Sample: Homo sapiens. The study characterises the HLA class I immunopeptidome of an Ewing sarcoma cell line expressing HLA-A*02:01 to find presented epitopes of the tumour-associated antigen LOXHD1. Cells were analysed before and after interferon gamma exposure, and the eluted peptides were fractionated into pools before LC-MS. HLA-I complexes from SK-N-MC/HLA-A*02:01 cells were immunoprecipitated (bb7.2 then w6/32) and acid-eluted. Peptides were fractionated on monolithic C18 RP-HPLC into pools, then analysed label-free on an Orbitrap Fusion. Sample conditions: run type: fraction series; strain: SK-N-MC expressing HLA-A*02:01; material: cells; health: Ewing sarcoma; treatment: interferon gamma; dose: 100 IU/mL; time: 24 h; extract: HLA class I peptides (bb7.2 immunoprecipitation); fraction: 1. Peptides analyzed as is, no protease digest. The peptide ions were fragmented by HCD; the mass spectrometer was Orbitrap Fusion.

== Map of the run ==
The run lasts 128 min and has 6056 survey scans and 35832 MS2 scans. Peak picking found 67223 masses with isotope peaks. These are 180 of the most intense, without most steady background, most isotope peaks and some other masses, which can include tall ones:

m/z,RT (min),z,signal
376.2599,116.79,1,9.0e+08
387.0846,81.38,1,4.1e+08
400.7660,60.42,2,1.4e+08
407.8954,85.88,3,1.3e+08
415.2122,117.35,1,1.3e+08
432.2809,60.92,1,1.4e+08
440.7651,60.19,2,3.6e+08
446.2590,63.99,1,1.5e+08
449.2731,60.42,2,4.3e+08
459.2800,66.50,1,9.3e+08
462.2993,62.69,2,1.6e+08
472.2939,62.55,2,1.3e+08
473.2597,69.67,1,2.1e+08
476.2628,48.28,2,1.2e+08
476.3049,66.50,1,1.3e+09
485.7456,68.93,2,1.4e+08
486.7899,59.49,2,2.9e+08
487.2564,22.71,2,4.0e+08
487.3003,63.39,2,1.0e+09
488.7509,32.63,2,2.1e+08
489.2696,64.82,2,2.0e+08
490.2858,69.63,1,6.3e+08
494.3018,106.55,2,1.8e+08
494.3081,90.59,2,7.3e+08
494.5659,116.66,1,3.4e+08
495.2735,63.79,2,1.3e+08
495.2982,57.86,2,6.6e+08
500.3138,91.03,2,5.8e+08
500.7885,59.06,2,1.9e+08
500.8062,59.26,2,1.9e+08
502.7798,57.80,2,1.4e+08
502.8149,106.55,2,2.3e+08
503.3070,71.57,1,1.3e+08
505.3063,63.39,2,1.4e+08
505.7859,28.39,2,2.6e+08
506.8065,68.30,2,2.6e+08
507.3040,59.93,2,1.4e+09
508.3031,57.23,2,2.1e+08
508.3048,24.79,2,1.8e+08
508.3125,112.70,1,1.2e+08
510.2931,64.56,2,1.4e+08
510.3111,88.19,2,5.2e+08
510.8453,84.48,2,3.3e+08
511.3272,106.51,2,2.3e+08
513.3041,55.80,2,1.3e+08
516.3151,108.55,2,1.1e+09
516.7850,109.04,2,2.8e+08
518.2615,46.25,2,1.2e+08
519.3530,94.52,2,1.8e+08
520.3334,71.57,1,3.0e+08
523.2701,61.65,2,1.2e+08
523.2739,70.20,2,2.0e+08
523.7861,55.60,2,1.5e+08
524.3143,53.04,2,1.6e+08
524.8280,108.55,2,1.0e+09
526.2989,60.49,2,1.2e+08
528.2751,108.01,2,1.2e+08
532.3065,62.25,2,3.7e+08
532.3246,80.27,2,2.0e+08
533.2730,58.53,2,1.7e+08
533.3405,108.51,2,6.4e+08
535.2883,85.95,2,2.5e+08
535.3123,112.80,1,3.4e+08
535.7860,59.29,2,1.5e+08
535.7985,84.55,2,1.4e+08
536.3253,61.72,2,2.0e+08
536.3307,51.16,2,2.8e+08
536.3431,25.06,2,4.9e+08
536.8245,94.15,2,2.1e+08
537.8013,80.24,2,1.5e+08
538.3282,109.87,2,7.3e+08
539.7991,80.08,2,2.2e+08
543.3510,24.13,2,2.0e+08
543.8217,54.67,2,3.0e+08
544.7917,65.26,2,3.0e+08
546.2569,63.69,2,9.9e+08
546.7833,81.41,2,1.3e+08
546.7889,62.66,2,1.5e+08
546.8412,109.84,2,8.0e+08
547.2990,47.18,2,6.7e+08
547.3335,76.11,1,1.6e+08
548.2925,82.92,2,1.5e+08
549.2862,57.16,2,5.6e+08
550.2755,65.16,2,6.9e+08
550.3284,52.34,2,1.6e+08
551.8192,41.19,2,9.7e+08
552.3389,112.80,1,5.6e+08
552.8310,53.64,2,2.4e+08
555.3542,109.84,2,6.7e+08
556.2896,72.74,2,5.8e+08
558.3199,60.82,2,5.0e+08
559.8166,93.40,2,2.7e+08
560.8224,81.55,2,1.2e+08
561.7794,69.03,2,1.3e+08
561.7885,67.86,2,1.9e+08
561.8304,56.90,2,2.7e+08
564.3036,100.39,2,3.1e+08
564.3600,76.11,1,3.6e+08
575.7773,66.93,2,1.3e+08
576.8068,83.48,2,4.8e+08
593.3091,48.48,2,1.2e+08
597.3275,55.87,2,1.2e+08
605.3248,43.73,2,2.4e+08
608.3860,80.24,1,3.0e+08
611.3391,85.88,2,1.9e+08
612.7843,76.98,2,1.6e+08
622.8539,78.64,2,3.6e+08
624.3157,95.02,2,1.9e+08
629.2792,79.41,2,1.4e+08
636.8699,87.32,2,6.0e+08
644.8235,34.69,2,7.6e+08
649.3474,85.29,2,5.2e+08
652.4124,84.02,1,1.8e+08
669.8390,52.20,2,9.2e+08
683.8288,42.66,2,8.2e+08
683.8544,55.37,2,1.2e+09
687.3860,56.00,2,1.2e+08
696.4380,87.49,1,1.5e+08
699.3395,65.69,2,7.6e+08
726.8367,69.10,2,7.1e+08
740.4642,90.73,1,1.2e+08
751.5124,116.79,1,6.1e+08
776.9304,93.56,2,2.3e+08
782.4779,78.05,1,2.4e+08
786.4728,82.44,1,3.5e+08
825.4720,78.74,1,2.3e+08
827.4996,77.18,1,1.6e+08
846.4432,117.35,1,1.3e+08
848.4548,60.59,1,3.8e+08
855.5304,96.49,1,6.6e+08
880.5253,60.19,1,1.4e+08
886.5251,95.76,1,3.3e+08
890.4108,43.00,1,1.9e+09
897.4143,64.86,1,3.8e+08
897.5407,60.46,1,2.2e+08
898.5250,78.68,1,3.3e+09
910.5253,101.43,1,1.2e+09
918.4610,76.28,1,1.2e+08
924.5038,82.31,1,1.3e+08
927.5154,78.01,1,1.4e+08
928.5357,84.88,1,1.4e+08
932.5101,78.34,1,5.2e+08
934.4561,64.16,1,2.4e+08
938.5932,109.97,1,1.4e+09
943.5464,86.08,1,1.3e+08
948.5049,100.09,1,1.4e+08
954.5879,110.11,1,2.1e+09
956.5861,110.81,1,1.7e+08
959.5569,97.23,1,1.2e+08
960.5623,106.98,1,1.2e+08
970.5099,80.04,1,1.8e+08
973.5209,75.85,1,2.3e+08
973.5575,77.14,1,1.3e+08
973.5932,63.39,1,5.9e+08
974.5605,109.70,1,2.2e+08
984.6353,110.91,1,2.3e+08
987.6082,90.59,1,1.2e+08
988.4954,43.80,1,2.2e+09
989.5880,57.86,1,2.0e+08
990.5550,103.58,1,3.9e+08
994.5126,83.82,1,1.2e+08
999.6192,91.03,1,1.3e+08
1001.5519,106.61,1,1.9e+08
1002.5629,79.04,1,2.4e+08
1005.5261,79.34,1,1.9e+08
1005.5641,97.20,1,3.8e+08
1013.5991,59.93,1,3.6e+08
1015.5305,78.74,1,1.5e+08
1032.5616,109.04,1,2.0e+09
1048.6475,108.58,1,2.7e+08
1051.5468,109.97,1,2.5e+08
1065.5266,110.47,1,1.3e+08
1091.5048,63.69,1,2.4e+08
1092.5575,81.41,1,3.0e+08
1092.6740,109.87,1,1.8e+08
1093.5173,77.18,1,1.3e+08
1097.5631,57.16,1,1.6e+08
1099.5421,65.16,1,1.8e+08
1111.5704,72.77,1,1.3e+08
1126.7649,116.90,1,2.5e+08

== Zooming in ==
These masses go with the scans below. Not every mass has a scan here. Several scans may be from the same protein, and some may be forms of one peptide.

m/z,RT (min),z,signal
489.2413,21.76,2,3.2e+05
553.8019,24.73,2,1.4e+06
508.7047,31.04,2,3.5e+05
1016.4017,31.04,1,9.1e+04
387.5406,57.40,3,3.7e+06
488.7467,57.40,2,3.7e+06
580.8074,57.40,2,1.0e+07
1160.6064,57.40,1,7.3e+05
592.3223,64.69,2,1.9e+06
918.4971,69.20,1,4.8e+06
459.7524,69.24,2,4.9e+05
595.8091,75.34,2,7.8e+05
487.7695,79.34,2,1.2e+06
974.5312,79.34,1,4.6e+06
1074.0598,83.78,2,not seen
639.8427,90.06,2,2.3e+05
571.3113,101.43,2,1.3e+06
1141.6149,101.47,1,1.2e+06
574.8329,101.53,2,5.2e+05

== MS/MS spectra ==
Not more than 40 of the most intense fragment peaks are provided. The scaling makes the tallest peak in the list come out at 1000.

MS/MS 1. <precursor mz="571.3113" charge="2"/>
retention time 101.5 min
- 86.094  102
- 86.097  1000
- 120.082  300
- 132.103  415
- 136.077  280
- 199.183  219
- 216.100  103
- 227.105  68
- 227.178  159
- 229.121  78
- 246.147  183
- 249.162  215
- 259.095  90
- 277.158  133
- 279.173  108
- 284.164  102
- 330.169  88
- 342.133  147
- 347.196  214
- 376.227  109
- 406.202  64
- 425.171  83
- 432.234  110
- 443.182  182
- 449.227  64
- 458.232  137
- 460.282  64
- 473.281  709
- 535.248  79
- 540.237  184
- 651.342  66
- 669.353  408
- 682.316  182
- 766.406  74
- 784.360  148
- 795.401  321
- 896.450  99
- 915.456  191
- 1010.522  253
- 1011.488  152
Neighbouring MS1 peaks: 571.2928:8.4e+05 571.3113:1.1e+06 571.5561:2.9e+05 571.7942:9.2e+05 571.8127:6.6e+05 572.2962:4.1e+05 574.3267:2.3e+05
Best hit: LLPEDTPPFL
Probability correct: 99%
Lower-ranked matches: none in contention
From: DNA mismatch repair protein Msh6 (MSH6, P52701)
Annotation: 86.097 immonium L/I; 120.082 immonium F; 132.103 y1; 199.183 a2; 227.105 internal-PE; 227.178 b2; 279.173 y2; 342.133 internal-PED; 376.227 y3; 443.182 internal-PEDT; 473.281 y4; 540.237 internal-PEDTP; 651.342 b6-H2O; 669.353 b6; 766.406 b7; 915.456 y8; 1010.522 b9
Probable second peptide in the scan: YLEEFITNI/2 at m/z 571.29, with 246.147 y2; 277.158 b2; 347.196 y3; 406.202 b3; 460.282 y4; 535.248 b4; 682.316 b5; 795.401 b6; 896.450 b7

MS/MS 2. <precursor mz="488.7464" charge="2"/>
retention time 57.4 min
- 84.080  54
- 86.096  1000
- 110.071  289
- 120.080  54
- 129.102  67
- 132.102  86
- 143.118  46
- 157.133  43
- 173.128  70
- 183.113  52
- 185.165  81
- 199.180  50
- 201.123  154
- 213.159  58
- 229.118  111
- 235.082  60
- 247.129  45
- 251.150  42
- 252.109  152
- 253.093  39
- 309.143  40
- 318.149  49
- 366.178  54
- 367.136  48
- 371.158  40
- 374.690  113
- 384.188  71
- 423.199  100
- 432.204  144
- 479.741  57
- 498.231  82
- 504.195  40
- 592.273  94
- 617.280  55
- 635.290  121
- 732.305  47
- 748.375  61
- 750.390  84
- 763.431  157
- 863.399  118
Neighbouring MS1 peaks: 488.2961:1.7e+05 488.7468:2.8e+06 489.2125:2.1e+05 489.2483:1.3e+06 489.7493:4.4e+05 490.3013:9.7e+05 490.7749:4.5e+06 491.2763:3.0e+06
Best hit: IDLHNHDL
Probability correct: 99%
Lower-ranked matches: none in contention
From: Polypyrimidine tract-binding protein 1 (PTBP1, P26599)
Annotation: 86.096 immonium L/I; 110.071 immonium H; 132.102 y1; 201.123 a2; 229.118 b2; 247.129 y2; 251.150 internal-LH; 252.109 internal-HN; 253.093 internal-HD; 309.143 y5-H2O²⁺; 318.149 y5²⁺; 366.178 y3-H2O; 367.136 internal-NHD; 374.690 y6²⁺; 384.188 y3; 423.199 b7²⁺; 432.204 y7²⁺; 479.741 precursor-H2O²⁺; 498.231 y4; 504.195 internal-HNHD; 617.280 y5-H2O; 635.290 y5; 748.375 y6; 863.399 y7

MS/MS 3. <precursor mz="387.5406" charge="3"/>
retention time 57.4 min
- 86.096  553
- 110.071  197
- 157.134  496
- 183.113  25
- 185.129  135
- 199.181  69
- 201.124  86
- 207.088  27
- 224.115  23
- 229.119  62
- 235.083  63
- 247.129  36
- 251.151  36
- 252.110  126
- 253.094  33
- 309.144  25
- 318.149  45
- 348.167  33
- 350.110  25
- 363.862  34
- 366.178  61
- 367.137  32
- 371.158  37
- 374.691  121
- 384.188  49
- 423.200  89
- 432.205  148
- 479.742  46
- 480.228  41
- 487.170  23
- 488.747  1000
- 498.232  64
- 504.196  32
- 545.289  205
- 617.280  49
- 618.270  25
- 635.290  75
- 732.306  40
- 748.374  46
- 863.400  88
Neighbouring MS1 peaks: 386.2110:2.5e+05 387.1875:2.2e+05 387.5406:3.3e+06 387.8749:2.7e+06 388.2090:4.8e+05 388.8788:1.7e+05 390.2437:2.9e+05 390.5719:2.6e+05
Relative to scan 2, the neutral mass is about 184.12 Da heavier. Recurring here: scan 2's y3, y4, y5, y5²⁺, y6, y6²⁺, y7 and y7²⁺.
Best hit: ALIDLHNHDL
Probability correct: 99%
Lower-ranked matches: none in contention
From: Polypyrimidine tract-binding protein 1 (PTBP1, P26599)
Annotation: 86.096 immonium L/I; 110.071 immonium H; 157.134 a2; 185.129 b2; 224.115 internal-HN-CO; 229.119 y2-H2O; 247.129 y2; 251.151 internal-LH; 252.110 internal-HN; 253.094 internal-HD; 309.144 y5-H2O²⁺; 318.149 y5²⁺; 363.862 y9³⁺; 366.178 y3-H2O; 367.137 internal-NHD; 374.691 y6²⁺; 384.188 y3; 423.200 y7-H2O²⁺; 432.205 y7²⁺; 479.742 y8-H2O²⁺; 488.747 y8²⁺; 498.232 y4; 504.196 internal-HNHD; 545.289 y9²⁺; 617.280 y5-H2O; 618.270 y5-NH3; 635.290 y5; 748.374 y6; 863.400 y7

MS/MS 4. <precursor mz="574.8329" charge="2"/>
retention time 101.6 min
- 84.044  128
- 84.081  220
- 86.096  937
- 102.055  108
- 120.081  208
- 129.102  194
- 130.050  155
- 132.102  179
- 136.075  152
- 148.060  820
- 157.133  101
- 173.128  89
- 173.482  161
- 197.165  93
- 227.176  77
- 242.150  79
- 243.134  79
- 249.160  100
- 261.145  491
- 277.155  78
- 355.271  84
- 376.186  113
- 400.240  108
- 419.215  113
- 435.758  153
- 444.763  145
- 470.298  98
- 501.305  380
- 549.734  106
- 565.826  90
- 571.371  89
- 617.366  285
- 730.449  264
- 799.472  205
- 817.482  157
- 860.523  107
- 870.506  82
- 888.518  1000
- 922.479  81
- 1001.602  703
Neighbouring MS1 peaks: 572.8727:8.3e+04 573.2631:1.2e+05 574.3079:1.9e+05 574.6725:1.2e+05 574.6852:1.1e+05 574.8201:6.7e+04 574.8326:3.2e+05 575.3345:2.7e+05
Best hit: KIIDFLSALE
Probability correct: 99%
Lower-ranked matches: none in contention
From: DNA mismatch repair protein Msh6 (MSH6, P52701)
Annotation: 84.044 immonium E-H2O; 84.081 immonium K-NH3; 86.096 immonium L/I; 102.055 immonium E; 120.081 immonium F; 130.050 y1-H2O; 148.060 y1; 227.176 internal-II; 243.134 y2-H2O; 261.145 y2; 355.271 b3; 376.186 internal-IDF; 400.240 b7-H2O²⁺; 419.215 y4; 435.758 b8-H2O²⁺; 444.763 b8²⁺; 470.298 b4; 501.305 b9²⁺; 565.826 precursor-H2O²⁺; 617.366 b5; 730.449 b6; 799.472 b7-H2O; 817.482 b7; 860.523 a8; 870.506 b8-H2O; 888.518 b8; 1001.602 b9

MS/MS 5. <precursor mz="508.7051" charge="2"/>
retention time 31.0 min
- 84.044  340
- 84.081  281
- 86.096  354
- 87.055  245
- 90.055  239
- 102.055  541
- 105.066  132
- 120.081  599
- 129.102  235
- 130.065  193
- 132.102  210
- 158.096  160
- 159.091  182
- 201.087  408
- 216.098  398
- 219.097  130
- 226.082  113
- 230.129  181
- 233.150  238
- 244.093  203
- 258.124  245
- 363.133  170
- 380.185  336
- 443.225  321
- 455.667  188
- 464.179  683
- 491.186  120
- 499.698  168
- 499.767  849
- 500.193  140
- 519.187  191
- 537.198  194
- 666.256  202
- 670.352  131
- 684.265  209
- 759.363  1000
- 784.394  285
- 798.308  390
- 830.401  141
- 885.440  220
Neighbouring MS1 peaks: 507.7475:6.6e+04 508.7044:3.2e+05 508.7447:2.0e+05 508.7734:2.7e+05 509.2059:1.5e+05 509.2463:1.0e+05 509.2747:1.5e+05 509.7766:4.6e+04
Best hit: SQM[Oxidation]SSFNEA
Probability correct: 99%
Lower-ranked matches: none in contention
From: Kinesin-like protein KIF2C (KIF2C, Q99661)
Annotation: 84.044 immonium E-H2O; 87.055 immonium N; 90.055 y1; 102.055 immonium E; 120.081 immonium F; 201.087 y2-H2O; 216.098 b2; 219.097 y2; 363.133 b3; 499.698 precursor-H2O²⁺; 500.193 precursor-NH3²⁺; 519.187 b5-H2O; 537.198 b5; 666.256 b6-H2O; 684.265 b6; 798.308 b7

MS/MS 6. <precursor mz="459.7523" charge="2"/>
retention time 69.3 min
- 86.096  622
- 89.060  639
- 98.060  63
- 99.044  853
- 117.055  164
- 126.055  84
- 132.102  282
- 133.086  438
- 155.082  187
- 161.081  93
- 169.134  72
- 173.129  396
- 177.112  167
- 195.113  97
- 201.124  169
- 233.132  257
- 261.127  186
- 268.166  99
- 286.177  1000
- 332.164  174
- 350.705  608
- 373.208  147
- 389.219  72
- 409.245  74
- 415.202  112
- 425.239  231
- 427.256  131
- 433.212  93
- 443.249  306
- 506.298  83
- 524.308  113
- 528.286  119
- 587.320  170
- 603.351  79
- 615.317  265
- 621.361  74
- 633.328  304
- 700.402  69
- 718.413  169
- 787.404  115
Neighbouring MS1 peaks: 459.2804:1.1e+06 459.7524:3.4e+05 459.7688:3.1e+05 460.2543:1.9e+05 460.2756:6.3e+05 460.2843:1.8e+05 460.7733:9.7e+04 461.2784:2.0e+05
Best hit: M[Oxidation]IATISPGI
Probability correct: 99%
Lower-ranked matches: none in contention
From: Kinesin-like protein KIF2C (KIF2C, Q99661)
Annotation: 86.096 immonium L/I; 132.102 y1; 233.132 a2; 261.127 b2; 268.166 y3-H2O; 286.177 y3; 332.164 b3; 373.208 y4; 415.202 b4-H2O; 433.212 b4; 528.286 b5-H2O; 615.317 b6-H2O; 633.328 b6; 787.404 b8
Probable second peptide in the scan: SLPPPPPTL/2 at m/z 459.77, with 201.124 b2; 427.256 y4; 524.308 y5; 621.361 y6; 718.413 y7

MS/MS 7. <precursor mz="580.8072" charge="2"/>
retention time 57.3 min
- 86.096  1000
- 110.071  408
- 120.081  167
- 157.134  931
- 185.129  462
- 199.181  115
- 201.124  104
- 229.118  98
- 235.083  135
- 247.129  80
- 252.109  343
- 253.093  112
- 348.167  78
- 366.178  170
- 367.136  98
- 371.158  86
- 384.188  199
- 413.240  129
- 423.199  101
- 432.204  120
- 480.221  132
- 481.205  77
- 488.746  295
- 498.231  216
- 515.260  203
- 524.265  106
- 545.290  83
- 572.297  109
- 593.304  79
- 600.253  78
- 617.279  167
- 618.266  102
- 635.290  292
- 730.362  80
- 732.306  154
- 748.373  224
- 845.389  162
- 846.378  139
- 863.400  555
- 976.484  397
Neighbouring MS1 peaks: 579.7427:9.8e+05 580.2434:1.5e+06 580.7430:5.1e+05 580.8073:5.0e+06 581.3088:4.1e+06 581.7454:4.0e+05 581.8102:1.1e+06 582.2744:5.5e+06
The same neutral mass as scan 3, at another charge and at about the same time. Shared peaks include scan 3's y3, y4, y5, y6, y7, y7²⁺, y8²⁺ and y9²⁺.
Best hit: ALIDLHNHDL
Probability correct: 99%
Lower-ranked matches: none in contention
From: Polypyrimidine tract-binding protein 1 (PTBP1, P26599)
Annotation: 86.096 immonium L/I; 110.071 immonium H; 157.134 a2; 185.129 b2; 229.118 y2-H2O; 247.129 y2; 252.109 internal-HN; 253.093 internal-HD; 366.178 y3-H2O; 367.136 internal-NHD; 384.188 y3; 413.240 b4; 423.199 y7-H2O²⁺; 432.204 y7²⁺; 480.221 y4-H2O; 481.205 y4-NH3; 488.746 y8²⁺; 498.231 y4; 515.260 b9²⁺; 545.290 y9²⁺; 572.297 precursor-NH3²⁺; 617.279 y5-H2O; 618.266 y5-NH3; 635.290 y5; 730.362 y6-H2O; 748.373 y6; 845.389 y7-H2O; 846.378 y7-NH3; 863.400 y7; 976.484 y8

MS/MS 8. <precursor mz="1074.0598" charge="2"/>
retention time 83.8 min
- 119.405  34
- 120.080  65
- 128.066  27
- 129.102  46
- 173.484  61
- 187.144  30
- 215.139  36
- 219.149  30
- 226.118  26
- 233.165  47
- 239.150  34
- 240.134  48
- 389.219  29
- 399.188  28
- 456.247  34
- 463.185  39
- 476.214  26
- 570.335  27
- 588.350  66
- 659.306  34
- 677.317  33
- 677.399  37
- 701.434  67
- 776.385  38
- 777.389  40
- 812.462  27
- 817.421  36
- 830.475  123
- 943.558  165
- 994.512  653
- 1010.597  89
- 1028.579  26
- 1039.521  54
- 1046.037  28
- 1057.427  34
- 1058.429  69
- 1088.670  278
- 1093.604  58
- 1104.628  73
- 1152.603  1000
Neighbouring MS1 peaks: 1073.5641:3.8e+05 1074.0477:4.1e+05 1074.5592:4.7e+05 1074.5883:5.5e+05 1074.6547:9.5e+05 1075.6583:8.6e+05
Best hit: not identified

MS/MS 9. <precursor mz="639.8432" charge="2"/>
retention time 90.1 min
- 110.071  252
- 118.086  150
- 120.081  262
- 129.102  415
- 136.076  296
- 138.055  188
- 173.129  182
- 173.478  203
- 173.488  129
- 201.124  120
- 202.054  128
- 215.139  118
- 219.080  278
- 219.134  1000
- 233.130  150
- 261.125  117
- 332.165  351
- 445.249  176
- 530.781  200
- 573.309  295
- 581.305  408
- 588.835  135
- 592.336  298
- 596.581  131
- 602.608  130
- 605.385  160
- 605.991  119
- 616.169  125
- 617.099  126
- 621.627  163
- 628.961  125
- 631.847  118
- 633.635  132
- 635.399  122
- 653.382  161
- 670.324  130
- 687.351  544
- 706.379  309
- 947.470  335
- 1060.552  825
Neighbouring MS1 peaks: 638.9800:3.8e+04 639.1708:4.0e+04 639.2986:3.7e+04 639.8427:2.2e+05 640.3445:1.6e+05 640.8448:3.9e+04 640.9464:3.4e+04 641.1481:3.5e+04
Best hit: AM[Oxidation]LLQNPYITV
Probability correct: 99%
Lower-ranked matches: none in contention
From: Hemicentin-1 (HMCN1, Q96RW7)
Annotation: 118.086 y1; 136.076 immonium Y; 201.124 y2-H2O; 215.139 internal-IT; 219.080 b2; 219.134 y2; 261.125 internal-M[Oxidation]L; 332.165 b3; 445.249 b4; 573.309 b5; 592.336 y5; 670.324 b6-NH3; 687.351 b6; 706.379 y6; 947.470 b8; 1060.552 b9

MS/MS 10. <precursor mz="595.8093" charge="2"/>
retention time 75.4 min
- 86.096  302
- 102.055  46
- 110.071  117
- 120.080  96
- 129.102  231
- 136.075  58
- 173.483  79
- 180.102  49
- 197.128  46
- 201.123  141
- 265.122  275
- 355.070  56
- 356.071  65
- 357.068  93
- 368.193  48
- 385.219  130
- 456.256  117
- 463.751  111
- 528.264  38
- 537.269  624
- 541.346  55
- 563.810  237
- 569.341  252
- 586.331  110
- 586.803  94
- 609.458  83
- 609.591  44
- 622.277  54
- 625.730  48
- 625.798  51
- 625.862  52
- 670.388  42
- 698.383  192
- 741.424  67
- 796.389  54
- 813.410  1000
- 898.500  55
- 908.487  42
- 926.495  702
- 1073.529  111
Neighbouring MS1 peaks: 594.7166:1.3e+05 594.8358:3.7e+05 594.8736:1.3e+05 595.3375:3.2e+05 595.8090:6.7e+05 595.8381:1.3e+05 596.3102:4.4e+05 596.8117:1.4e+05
Best hit: RLDAIEDLM[Oxidation]V
Probability correct: 99%
Lower-ranked matches: none in contention
From: DNA mismatch repair protein Msh6 (MSH6, P52701)
Annotation: 86.096 immonium L/I; 102.055 immonium E; 201.123 y2-CH4SO; 265.122 y2; 368.193 b3-NH3; 385.219 b3; 456.256 b4; 463.751 b8²⁺; 528.264 b9-H2O²⁺; 537.269 b9²⁺; 541.346 a5; 563.810 precursor-CH4SO²⁺; 569.341 b5; 586.803 precursor-H2O²⁺; 622.277 y5; 670.388 a6; 698.383 b6; 796.389 b7-NH3; 813.410 b7; 898.500 a8; 908.487 b8-H2O; 926.495 b8; 1073.529 b9

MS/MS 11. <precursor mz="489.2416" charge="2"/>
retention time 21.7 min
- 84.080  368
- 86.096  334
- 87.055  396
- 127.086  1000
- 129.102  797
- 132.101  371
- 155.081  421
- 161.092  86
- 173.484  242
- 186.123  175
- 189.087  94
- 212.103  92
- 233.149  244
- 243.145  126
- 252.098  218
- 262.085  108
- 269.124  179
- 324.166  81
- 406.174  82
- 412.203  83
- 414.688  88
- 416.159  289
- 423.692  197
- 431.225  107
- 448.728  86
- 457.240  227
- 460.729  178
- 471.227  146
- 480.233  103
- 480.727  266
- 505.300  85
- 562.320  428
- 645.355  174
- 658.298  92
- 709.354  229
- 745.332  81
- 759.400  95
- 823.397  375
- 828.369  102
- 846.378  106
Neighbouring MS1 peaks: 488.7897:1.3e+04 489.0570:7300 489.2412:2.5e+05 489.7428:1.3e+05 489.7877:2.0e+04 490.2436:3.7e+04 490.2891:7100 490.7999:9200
Best hit: GPNM[Oxidation]GGKSTL
Probability correct: 99%
Lower-ranked matches: none in contention
From: DNA mismatch repair protein Msh6 (MSH6, P52701)
Annotation: 84.080 immonium K-NH3; 86.096 immonium L/I; 87.055 immonium N; 127.086 a2; 132.101 y1; 155.081 b2; 161.092 internal-ST-CO; 186.123 internal-GK; 189.087 internal-ST; 212.103 internal-PN; 233.149 y2; 243.145 internal-GGK; 252.098 b3-NH3; 262.085 internal-NM[Oxidation]; 269.124 b3; 412.203 y8²⁺; 414.688 b9-H2O²⁺; 416.159 b4; 423.692 b9²⁺; 457.240 precursor-CH4SO²⁺; 460.729 y9²⁺; 480.233 precursor-H2O²⁺; 480.727 precursor-NH3²⁺; 505.300 y5; 562.320 y6; 645.355 y7-CH4SO; 658.298 b7; 709.354 y7; 745.332 b8; 759.400 y8-CH4SO; 823.397 y8; 828.369 b9-H2O; 846.378 b9

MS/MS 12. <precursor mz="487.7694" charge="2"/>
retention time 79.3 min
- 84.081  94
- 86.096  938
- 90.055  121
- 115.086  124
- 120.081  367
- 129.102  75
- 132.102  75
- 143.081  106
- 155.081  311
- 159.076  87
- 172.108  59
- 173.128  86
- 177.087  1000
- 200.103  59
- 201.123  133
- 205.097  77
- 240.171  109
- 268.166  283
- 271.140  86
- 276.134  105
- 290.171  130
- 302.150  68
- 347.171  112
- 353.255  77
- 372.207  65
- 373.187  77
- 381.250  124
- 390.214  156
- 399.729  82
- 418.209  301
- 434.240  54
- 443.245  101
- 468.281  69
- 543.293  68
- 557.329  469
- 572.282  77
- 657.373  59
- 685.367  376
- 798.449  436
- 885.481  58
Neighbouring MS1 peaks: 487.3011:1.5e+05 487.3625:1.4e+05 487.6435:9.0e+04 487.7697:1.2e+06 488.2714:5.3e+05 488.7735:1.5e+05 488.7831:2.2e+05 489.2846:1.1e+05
Best hit: AAFGAPGIISA
Probability correct: 99%
Lower-ranked matches: none in contention
From: Polypyrimidine tract-binding protein 1 (PTBP1, P26599)
Annotation: 86.096 immonium L/I; 90.055 y1; 115.086 a2; 120.081 immonium F; 143.081 b2; 155.081 internal-PG; 159.076 y2-H2O; 173.128 internal-IS-CO; 177.087 y2; 201.123 internal-IS; 205.097 internal-FG; 268.166 internal-PGI; 276.134 internal-AFG; 290.171 y3; 347.171 b4; 373.187 internal-FGAP; 381.250 internal-PGII; 390.214 a5; 418.209 b5; 468.281 internal-PGIIS; 557.329 y6; 572.282 b7; 657.373 a8; 685.367 b8; 798.449 b9; 885.481 b10

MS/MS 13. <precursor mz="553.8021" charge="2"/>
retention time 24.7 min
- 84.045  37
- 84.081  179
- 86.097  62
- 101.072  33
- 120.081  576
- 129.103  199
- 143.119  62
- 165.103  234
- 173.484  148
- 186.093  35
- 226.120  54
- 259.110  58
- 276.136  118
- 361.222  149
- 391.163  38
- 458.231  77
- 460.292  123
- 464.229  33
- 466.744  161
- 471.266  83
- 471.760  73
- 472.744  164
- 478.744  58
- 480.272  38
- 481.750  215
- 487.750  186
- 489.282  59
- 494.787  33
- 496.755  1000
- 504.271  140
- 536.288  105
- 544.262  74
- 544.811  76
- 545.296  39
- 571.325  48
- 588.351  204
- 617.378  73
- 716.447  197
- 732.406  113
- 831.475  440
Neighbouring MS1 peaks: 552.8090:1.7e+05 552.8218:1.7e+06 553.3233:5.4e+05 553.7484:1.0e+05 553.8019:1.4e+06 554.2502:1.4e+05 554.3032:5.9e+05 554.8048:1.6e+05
Best hit: FQDKQVSRV
Probability correct: 99%
Lower-ranked matches: none in contention
From: TRAF-interacting protein with FHA domain-containing protein A (TIFA, Q96CG3)
Annotation: 84.045 immonium Q-NH3; 84.081 immonium K-NH3; 101.072 immonium Q; 120.081 immonium F; 259.110 b2-NH3; 276.136 b2; 361.222 y3; 391.163 b3; 460.292 y4; 471.266 y8-H2O²⁺; 471.760 y8-NH3²⁺; 480.272 y8²⁺; 545.296 precursor-NH3²⁺; 571.325 y5-NH3; 588.351 y5; 716.447 y6; 831.475 y7

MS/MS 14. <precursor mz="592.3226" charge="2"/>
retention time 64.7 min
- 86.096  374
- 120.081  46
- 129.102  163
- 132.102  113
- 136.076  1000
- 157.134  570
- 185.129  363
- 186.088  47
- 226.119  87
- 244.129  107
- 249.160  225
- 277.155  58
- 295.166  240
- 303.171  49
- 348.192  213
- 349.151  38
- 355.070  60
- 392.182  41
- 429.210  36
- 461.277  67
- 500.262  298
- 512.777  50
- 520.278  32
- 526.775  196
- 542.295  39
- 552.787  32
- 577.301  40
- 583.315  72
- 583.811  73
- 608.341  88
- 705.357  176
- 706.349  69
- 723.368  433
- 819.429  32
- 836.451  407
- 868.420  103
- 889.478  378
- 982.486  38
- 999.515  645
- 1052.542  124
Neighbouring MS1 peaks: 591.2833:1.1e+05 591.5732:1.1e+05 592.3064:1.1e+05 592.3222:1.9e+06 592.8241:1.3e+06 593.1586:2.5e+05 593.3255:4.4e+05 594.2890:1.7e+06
Best hit: ALYIDKGQYL
Probability correct: 99%
Lower-ranked matches: none in contention
From: Hemicentin-1 (HMCN1, Q96RW7)
Annotation: 86.096 immonium L/I; 132.102 y1; 136.076 immonium Y; 157.134 a2; 185.129 b2; 186.088 internal-GQ; 244.129 internal-DK; 277.155 y2-H2O; 295.166 y2; 348.192 b3; 349.151 internal-GQY; 392.182 internal-YID; 429.210 internal-DKGQ; 461.277 b4; 500.262 y8²⁺; 520.278 internal-YIDK; 526.775 b9²⁺; 583.315 precursor-H2O²⁺; 583.811 precursor-NH3²⁺; 608.341 y5; 705.357 y6-H2O; 723.368 y6; 819.429 y7-NH3; 836.451 y7; 889.478 b8; 982.486 y8-NH3; 999.515 y8; 1052.542 b9

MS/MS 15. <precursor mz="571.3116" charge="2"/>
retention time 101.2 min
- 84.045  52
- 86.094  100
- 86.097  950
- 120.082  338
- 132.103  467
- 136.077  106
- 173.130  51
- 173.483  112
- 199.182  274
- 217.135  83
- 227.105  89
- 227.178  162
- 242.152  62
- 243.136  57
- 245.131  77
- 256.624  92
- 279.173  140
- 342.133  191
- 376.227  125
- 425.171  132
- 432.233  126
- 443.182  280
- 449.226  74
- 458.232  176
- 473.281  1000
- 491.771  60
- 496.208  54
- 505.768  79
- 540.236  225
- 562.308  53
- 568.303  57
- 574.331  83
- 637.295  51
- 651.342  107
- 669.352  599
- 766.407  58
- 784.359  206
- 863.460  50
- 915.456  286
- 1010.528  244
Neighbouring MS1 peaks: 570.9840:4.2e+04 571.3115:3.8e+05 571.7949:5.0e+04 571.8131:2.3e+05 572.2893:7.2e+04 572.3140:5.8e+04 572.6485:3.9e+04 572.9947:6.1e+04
The same precursor as scan 1 and at about the same time. The peaks in common include that scan's b6, b7, b9, y1, y2, y3, y4 and y8.
Best hit: LLPEDTPPFL
Probability correct: 99%
Lower-ranked matches: none in contention
From: DNA mismatch repair protein Msh6 (MSH6, P52701)
Annotation: 84.045 immonium E-H2O; 86.097 immonium L/I; 120.082 immonium F; 132.103 y1; 199.182 a2; 217.135 internal-PF-CO; 227.105 internal-PE; 227.178 b2; 245.131 internal-PF; 279.173 y2; 342.133 internal-PED; 376.227 y3; 443.182 internal-PEDT; 473.281 y4; 540.236 internal-PEDTP; 562.308 precursor-H2O²⁺; 568.303 b5; 574.331 y5; 651.342 b6-H2O; 669.352 b6; 766.407 b7; 863.460 b8; 915.456 y8; 1010.528 b9

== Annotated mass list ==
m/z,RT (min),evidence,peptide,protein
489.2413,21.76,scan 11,GPNM[Oxidation]GGKSTL,MSH6
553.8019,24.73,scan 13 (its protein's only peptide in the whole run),FQDKQVSRV,TIFA (rests on one peptide)
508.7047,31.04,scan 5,SQM[Oxidation]SSFNEA,KIF2C
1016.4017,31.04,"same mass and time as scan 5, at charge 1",SQM[Oxidation]SSFNEA,KIF2C
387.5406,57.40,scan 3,ALIDLHNHDL,PTBP1
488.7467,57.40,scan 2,IDLHNHDL,PTBP1
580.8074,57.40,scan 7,ALIDLHNHDL,PTBP1
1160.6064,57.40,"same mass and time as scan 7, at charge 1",ALIDLHNHDL,PTBP1
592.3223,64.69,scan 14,ALYIDKGQYL,HMCN1
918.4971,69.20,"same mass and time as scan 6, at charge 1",M[Oxidation]IATISPGI,KIF2C
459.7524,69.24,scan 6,M[Oxidation]IATISPGI,KIF2C
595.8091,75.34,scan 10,RLDAIEDLM[Oxidation]V,MSH6
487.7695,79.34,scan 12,AAFGAPGIISA,PTBP1
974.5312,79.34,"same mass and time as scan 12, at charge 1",AAFGAPGIISA,PTBP1
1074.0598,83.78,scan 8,no label,-
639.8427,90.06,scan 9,AM[Oxidation]LLQNPYITV,HMCN1
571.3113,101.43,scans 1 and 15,LLPEDTPPFL,MSH6
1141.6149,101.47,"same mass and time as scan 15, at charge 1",LLPEDTPPFL,MSH6
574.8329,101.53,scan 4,KIIDFLSALE,MSH6

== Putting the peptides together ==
- Scans 1, 4, 10, 11 and 15: 4 peptides of DNA mismatch repair protein Msh6 (MSH6, P52701). These scans cover residues 791-800, 854-863, 1080-1089 and 1134-1143 of its 1360 residues.
- Scans 2, 3, 7 and 12: 3 peptides of Polypyrimidine tract-binding protein 1 (PTBP1, P26599). These scans cover residues 295-305 and 533-542 of its 557 residues.
- Scans 5 and 6: 2 peptides of Kinesin-like protein KIF2C (KIF2C, Q99661). These scans cover residues 561-569 and 629-637 of its 725 residues.
- Scans 9 and 14: 2 peptides of Hemicentin-1 (HMCN1, Q96RW7). These scans cover residues 929-939 and 1594-1603 of its 5635 residues.